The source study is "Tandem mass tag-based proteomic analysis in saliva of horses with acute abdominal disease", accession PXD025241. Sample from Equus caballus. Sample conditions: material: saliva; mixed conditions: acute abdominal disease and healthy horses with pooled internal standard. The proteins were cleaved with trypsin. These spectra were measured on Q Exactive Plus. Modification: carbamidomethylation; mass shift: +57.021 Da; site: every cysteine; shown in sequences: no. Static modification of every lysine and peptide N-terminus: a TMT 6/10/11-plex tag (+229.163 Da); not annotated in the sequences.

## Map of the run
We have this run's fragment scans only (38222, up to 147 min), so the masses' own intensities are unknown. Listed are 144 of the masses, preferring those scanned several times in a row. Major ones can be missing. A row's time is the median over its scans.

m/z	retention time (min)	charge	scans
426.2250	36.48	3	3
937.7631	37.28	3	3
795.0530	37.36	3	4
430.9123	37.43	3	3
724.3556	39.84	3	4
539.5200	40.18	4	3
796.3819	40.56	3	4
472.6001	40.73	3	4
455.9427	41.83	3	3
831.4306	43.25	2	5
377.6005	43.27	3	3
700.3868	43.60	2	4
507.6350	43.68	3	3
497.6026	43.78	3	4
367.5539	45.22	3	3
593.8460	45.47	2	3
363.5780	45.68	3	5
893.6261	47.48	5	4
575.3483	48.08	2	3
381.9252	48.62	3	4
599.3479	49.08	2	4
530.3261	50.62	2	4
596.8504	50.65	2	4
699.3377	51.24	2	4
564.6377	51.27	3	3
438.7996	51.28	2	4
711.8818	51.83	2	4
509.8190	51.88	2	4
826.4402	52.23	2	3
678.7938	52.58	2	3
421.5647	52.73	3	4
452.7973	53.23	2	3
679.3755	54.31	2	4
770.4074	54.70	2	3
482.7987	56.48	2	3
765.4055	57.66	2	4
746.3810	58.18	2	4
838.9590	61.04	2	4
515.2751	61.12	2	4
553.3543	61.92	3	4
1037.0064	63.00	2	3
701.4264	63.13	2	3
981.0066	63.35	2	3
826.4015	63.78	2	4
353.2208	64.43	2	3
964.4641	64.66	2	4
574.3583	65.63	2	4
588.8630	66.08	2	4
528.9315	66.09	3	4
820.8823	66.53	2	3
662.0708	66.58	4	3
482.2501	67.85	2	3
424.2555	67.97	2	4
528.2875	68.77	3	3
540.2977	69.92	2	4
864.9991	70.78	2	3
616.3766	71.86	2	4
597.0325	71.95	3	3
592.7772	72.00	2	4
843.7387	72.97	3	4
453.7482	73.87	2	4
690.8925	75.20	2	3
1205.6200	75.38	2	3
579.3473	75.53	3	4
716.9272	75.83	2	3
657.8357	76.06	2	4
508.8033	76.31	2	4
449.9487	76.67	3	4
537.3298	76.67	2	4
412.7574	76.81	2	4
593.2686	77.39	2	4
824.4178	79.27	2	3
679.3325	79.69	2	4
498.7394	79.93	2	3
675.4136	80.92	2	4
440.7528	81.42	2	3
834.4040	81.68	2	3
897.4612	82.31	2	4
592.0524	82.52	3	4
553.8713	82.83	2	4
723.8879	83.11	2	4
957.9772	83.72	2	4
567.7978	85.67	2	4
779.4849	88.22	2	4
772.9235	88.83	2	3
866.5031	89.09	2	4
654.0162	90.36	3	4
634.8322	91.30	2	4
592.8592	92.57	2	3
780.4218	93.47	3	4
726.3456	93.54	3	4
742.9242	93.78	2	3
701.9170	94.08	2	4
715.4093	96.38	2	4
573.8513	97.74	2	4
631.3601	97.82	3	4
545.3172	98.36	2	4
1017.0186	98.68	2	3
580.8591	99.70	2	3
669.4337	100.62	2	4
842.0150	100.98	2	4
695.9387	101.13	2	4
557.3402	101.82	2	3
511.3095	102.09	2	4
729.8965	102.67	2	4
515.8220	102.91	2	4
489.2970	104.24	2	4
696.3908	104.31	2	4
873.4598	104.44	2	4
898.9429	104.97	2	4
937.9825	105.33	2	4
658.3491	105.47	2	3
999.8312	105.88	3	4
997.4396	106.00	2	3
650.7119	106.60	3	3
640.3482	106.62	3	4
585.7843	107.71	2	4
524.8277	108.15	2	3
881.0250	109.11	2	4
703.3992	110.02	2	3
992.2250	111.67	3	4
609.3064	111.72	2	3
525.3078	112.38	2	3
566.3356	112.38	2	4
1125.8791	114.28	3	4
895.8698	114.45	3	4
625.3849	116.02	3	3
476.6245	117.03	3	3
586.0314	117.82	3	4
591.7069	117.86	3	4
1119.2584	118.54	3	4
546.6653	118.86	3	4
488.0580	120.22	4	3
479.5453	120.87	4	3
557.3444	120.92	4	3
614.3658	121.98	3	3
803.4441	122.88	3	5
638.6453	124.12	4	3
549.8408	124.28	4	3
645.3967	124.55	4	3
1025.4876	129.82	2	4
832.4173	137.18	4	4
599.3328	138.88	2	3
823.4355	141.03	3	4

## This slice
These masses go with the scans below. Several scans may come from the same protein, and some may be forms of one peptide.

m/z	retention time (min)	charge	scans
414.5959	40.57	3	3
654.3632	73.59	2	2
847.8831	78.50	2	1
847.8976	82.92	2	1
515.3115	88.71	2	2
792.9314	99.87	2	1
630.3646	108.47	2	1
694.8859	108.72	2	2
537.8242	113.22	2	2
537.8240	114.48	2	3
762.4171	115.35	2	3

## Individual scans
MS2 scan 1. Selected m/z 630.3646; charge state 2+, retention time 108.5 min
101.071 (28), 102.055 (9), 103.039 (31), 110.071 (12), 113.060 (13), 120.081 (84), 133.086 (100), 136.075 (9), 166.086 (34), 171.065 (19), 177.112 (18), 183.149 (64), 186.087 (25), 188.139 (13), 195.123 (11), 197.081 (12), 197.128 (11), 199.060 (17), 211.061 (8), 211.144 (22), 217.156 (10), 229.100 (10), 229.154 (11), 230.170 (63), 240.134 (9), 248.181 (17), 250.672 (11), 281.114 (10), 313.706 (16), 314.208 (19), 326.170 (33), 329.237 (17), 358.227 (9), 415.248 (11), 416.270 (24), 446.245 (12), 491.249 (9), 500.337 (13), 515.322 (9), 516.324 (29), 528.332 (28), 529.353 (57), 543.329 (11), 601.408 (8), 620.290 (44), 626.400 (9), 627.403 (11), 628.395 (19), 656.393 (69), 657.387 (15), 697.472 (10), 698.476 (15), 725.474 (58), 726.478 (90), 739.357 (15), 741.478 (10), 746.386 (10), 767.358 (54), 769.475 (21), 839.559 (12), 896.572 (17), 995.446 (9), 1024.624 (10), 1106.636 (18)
Possible peptides:
* QGIQLPLDF	high
Protein: Parotid secretory protein (Q0PMN3)
Ions assigned:
101.07	immonium Q
120.08	immonium F
166.09	y1
230.17	whole tag
281.11	y2
358.23	b1
415.25	b2
491.25	y4
500.34	a3
528.33	b3
628.40	a4
656.39	b4
741.48	a5
769.48	b5

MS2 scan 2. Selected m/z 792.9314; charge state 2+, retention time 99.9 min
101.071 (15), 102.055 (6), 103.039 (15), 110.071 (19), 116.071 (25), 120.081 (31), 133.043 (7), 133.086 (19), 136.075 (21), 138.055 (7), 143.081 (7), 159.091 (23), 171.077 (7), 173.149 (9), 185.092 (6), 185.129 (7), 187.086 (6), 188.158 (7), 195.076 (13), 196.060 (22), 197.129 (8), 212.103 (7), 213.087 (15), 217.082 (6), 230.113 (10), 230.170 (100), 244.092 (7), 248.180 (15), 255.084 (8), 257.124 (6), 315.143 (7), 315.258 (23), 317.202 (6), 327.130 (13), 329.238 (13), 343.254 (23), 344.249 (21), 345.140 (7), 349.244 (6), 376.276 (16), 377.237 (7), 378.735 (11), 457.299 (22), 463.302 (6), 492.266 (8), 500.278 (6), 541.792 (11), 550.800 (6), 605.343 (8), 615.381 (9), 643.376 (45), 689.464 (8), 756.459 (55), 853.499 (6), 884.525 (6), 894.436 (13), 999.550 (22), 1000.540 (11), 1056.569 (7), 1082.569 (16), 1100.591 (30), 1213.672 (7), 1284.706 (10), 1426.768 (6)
Possible peptides:
* VQWIQDTIAANP	high
Protein: Glandular kallikrein (KLK1E1, Q6H322)
Ions assigned:
101.07	immonium Q
116.07	y1
159.09	immonium W
212.10	y2-H2O
213.09	y2-NH3
230.11	y2
230.17	whole tag
257.12	int. AAN
327.13	int. QDT-H2O
329.24	b1
345.14	int. QDT
457.30	b2
615.38	a3
643.38	b3
756.46	b4
884.53	b5
999.55	b6
1082.57	b7-H2O
1100.59	b7
1213.67	b8
1284.71	b9

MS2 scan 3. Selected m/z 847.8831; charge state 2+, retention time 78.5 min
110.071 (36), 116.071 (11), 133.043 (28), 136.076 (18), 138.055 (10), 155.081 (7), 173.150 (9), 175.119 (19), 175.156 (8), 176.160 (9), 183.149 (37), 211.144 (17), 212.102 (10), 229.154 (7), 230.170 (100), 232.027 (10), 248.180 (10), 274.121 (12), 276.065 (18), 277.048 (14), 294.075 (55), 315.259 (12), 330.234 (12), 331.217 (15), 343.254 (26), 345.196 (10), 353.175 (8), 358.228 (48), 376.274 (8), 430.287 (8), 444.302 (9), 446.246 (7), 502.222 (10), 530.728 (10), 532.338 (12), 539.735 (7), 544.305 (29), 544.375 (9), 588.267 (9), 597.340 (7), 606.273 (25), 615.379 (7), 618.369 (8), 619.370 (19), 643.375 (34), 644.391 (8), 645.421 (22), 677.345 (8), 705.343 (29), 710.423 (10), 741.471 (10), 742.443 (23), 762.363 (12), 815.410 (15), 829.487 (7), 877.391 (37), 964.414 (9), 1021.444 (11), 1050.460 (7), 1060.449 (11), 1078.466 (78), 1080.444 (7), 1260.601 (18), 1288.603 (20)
Possible peptides:
* DTCVGDSGGPLICD	high
Protein: Glandular kallikrein (KLK1E1, Q6H322)
Ions assigned:
133.04	immonium C(cam)
212.10	int. GGP
230.17	whole tag
276.07	y2-H2O
294.08	y2
345.20	b1
446.25	b2
588.27	b3-H2O
606.27	b3
677.35	a4
705.34	b4
762.36	b5
877.39	b6
964.41	b7
1021.44	b8
1060.45	b9-H2O
1078.47	b9
1260.60	a11
1288.60	b11

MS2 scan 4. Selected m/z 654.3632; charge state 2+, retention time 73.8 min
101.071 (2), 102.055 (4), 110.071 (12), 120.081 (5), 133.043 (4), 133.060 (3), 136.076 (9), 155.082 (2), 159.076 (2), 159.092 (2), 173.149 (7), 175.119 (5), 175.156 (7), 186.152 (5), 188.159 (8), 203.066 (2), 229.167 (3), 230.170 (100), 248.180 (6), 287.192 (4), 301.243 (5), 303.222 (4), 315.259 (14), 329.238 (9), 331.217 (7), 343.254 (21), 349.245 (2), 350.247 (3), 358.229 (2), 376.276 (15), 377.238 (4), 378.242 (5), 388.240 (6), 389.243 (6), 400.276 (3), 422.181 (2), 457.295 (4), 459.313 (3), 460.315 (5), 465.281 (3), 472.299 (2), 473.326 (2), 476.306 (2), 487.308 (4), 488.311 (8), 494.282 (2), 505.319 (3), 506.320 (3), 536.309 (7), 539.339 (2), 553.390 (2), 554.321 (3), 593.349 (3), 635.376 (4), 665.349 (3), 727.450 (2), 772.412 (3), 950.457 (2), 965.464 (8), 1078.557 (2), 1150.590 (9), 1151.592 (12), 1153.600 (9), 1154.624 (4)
Possible peptides:
* IGGWECK	high
Protein: Glandular kallikrein (KLK1E1, Q6H322)
Ions assigned:
102.06	immonium E
133.04	immonium C(cam)
159.09	immonium W
230.17	whole tag
315.26	a1
343.25	b1
376.28	y1
400.28	b2
457.30	b3
536.31	y2
665.35	y3
772.41	b5
965.46	y6

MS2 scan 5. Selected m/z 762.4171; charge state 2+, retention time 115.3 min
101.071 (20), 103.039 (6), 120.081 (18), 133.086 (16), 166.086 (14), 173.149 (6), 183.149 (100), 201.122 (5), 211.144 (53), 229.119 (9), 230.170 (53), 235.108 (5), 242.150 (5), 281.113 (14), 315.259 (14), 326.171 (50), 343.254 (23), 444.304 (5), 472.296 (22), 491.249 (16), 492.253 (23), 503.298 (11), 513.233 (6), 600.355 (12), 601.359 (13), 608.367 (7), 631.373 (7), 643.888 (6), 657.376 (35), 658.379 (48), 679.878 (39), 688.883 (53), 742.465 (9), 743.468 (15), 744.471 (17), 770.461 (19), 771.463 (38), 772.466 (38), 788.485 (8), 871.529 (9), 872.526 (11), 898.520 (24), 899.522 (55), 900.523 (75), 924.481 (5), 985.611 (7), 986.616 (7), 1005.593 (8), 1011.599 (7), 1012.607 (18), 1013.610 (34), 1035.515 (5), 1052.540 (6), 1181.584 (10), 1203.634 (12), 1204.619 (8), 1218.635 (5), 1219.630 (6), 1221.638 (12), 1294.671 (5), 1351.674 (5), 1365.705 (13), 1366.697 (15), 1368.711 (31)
Possible peptides:
* LEQGIQLPLDF with a sodium ion in place of a proton (+21.982 Da); the site is not settled	fairly high
Protein: Parotid secretory protein (Q0PMN3)
Ions assigned:
101.07	immonium Q
120.08	immonium F
166.09	y1
230.17	whole tag
315.26	a1
343.25	b1
444.30	a2
472.30	b2
513.23	y4
600.36	b3
657.38	b4
742.47	a5
770.46	b5
898.52	b6
924.48	y8
1011.60	b7
1035.52	y9-NH3
1052.54	y9
1181.58	y10

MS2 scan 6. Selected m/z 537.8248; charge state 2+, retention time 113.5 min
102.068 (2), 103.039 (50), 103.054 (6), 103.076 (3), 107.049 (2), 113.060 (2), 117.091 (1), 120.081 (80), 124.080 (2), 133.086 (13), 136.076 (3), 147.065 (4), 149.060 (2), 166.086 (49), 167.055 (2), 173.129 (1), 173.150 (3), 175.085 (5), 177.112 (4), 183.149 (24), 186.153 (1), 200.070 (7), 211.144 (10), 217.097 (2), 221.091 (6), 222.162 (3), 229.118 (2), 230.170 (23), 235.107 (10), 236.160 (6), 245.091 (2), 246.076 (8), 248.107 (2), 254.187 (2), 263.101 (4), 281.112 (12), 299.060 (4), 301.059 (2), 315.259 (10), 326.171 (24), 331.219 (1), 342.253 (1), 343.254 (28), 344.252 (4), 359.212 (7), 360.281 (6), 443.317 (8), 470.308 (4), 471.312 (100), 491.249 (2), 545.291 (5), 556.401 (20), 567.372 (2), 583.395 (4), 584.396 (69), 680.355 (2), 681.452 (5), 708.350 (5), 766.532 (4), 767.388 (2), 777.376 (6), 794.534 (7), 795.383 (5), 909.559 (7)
Compared with scan 1, this peptide measures about 185.08 Da lighter. Recurring here: scan 1's y1, y2 and y4. Moved by the same mass: scan 1's b3 to 343.25 (b1 here), b4 to 471.31 (b2 here), b5 to 584.40 (b3 here).
Possible peptides:
* IQLPLDF	high
Protein: Parotid secretory protein (Q0PMN3)
Ions assigned:
120.08	immonium F
166.09	y1
183.15	int. LP-CO
211.14	int. LP
229.12	int. LD
230.17	whole tag
263.10	y2-H2O
281.11	y2
315.26	a1
326.17	int. PLD
343.25	b1
443.32	a2
471.31	b2
491.25	y4
556.40	a3
567.37	b3-NH3
584.40	b3
681.45	b4
766.53	a5
794.53	b5
909.56	b6

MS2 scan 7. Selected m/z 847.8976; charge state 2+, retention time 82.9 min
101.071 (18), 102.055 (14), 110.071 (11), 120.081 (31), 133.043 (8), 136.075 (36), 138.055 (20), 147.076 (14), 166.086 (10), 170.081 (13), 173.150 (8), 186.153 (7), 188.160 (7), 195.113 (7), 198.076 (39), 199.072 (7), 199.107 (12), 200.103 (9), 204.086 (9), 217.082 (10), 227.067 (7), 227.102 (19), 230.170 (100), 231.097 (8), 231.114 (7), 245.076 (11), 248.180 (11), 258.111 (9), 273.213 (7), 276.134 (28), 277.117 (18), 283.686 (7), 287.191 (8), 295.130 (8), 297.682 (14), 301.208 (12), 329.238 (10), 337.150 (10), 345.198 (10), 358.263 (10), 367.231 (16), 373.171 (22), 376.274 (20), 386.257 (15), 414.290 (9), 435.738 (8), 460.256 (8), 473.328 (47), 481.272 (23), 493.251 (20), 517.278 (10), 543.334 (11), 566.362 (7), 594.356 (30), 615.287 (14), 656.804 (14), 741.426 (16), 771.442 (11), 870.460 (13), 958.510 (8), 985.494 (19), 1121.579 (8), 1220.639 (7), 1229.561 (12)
Possible peptides:
* HNLFEDEDTAQF	high
Protein: Glandular kallikrein (KLK1E1, Q6H322)
Ions assigned:
101.07	immonium Q
102.06	immonium E
110.07	immonium H
120.08	immonium F
166.09	y1
230.17	whole tag
276.13	y2-H2O
277.12	y2-NH3
367.23	b1
481.27	b2
493.25	b6²⁺
566.36	a3
594.36	b3
615.29	b8²⁺
656.80	b9-H2O²⁺
741.43	b4
870.46	b5
985.49	b6
1229.56	b8

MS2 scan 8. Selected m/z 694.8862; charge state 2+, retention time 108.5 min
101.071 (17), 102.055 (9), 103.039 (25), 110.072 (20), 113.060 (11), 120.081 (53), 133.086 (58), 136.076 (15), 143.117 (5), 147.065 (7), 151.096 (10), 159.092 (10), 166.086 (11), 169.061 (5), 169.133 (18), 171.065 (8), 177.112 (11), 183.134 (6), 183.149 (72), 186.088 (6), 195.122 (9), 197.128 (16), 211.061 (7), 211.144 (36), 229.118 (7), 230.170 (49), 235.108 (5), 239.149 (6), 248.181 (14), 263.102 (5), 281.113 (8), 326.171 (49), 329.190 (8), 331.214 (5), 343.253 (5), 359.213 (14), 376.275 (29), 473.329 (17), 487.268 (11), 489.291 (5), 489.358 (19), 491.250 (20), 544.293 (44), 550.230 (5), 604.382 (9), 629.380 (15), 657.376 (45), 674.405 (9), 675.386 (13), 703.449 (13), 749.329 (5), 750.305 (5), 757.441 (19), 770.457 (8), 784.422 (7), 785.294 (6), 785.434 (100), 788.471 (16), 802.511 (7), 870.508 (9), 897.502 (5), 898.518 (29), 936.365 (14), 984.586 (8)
Compared with scan 1, this peptide measures about 129.04 Da heavier. Recurring here: scan 1's y1, y2 and y4. Moved by the same mass: that scan's b1 to 487.27 (b2 here), b2 to 544.29 (b3 here), b3 to 657.38 (b4 here), b4 to 785.43 (b5 here), b5 to 898.52 (b6 here).
Possible peptides:
* EQGIQLPLDF	high
Protein: Parotid secretory protein (Q0PMN3)
Ions assigned:
101.07	immonium Q
102.06	immonium E
120.08	immonium F
166.09	y1
230.17	whole tag
263.10	y2-H2O
281.11	y2
326.17	int. PLD
331.21	a1
359.21	b1
487.27	b2
491.25	y4
544.29	b3
629.38	a4
657.38	b4
757.44	a5
785.43	b5
898.52	b6

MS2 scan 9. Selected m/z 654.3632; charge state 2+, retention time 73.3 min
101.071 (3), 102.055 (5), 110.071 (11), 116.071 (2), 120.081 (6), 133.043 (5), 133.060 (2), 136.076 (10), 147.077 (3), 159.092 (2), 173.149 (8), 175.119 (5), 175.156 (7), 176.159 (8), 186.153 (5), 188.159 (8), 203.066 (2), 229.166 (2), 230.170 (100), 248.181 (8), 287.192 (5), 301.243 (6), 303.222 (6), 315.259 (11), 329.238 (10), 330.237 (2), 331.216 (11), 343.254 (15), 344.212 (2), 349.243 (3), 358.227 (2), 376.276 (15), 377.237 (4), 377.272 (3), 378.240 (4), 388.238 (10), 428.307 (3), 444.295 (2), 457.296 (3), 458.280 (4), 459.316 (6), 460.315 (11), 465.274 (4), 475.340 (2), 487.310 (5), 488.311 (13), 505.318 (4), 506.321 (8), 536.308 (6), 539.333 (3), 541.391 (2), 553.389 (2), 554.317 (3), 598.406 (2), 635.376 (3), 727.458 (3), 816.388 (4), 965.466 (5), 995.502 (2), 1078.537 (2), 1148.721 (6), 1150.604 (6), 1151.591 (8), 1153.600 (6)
Possible peptides: no confident match

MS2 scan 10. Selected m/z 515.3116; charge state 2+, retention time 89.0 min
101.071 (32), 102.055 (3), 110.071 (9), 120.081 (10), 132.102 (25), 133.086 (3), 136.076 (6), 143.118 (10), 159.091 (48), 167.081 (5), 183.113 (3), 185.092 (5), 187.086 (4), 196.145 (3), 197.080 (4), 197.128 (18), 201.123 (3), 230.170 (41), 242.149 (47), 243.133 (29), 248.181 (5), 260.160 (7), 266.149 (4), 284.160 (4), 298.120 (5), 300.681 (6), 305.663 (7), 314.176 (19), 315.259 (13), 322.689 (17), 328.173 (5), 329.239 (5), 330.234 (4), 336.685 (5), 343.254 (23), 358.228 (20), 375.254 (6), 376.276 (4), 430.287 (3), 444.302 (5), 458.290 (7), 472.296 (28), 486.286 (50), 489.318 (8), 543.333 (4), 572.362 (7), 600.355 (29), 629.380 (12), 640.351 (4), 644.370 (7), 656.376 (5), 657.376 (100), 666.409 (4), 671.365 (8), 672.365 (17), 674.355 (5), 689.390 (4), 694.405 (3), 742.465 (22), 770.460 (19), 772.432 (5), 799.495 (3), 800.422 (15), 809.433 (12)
Against scan 5, the neutral mass is about 494.21 Da lighter. Recurring here: scan 5's b1, b2, b3, b4 and b5.
Possible peptides:
* LEQGIQL	high
Protein: Parotid secretory protein (Q0PMN3)
Ions assigned:
101.07	immonium Q
102.06	immonium E
132.10	y1
230.17	whole tag
242.15	y2-H2O
243.13	y2-NH3
260.16	y2
315.26	a1
343.25	b1
444.30	a2
472.30	b2
572.36	a3
600.36	b3
629.38	a4
640.35	b4-NH3
657.38	b4
742.47	a5
770.46	b5

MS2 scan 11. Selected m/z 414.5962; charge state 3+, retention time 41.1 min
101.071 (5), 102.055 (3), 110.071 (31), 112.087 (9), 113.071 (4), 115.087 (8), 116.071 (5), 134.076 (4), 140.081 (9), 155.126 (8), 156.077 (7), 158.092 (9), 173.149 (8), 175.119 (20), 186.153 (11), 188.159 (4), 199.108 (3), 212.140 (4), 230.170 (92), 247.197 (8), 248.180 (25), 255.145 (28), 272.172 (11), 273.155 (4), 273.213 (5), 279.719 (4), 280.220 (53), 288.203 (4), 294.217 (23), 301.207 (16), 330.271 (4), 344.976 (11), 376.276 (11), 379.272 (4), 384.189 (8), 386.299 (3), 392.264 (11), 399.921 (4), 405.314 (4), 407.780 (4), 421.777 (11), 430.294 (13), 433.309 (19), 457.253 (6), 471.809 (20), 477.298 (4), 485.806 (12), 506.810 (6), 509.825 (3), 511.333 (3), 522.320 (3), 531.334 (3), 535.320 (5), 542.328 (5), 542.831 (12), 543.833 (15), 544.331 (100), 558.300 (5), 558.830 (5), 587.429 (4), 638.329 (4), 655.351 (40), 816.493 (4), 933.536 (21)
Possible peptides:
* KPTGQPR	high
Protein: Immunoglobulin heavy constant mu (IGHM, A0A5F5PLA4)
Ions assigned:
101.07	immonium Q
112.09	immonium R-NH3
158.09	y1-NH3
175.12	y1
230.17	whole tag
255.15	y2-NH3
272.17	y2
294.22	b1²⁺
384.19	int. PTGQ
421.78	b4²⁺
457.25	y4
477.30	b5-NH3²⁺
485.81	b5²⁺
558.30	y5
587.43	b1
638.33	y6-NH3
655.35	y6

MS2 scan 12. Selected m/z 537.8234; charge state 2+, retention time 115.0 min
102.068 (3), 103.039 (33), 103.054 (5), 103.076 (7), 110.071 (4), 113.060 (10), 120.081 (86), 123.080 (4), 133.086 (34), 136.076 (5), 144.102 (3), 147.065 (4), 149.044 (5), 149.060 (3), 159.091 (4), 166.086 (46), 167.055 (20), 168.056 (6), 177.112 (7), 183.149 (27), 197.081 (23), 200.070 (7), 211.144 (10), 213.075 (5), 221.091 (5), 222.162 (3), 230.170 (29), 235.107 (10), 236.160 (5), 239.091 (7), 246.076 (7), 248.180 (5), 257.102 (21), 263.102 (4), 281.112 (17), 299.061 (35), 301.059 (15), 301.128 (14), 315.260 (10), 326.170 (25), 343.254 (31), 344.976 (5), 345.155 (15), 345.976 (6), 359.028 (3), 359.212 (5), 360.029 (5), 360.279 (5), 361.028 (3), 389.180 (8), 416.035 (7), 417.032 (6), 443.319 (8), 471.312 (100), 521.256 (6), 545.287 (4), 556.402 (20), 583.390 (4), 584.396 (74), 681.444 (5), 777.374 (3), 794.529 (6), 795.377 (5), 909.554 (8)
The same precursor as scan 6, but 2 min later. Shared peaks include scan 6's b1, b2, b3, b4, b5, b6, y1 and y2.
Possible peptides:
* IQLPLDF	high
Protein: Parotid secretory protein (Q0PMN3)
Ions assigned:
120.08	immonium F
166.09	y1
183.15	int. LP-CO
211.14	int. LP
230.17	whole tag
263.10	y2-H2O
281.11	y2
315.26	a1
326.17	int. PLD
343.25	b1
443.32	a2
471.31	b2
556.40	a3
584.40	b3
681.44	b4
794.53	b5
909.55	b6

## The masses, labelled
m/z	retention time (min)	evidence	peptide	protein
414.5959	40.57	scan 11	KPTGQPR	IGHM
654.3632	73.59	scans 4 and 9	IGGWECK	KLK1E1
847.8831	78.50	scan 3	DTCVGDSGGPLICD	KLK1E1
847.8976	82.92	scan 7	HNLFEDEDTAQF	KLK1E1
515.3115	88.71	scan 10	LEQGIQL	Parotid secretory protein (Q0PMN3)
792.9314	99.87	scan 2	VQWIQDTIAANP	KLK1E1
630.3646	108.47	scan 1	QGIQLPLDF	Parotid secretory protein (Q0PMN3)
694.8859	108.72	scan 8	EQGIQLPLDF	Parotid secretory protein (Q0PMN3)
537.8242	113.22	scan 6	IQLPLDF	Parotid secretory protein (Q0PMN3)
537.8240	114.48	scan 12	IQLPLDF	Parotid secretory protein (Q0PMN3)
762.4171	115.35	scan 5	LEQGIQLPLDF, carrying a sodium ion in place of a proton (+21.982 Da) at an undetermined site	Parotid secretory protein (Q0PMN3)

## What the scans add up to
- Scans 1, 5, 6, 8, 10 and 12: 5 peptides of Parotid secretory protein (Q0PMN3). These scans cover residues 239-249 of its 249 residues.
- Scans 2, 3, 4 and 7: 4 peptides of Glandular kallikrein (KLK1E1, Q6H322). These scans cover residues 26-32, 78-89, 207-220 and 250-261 of its 261 residues.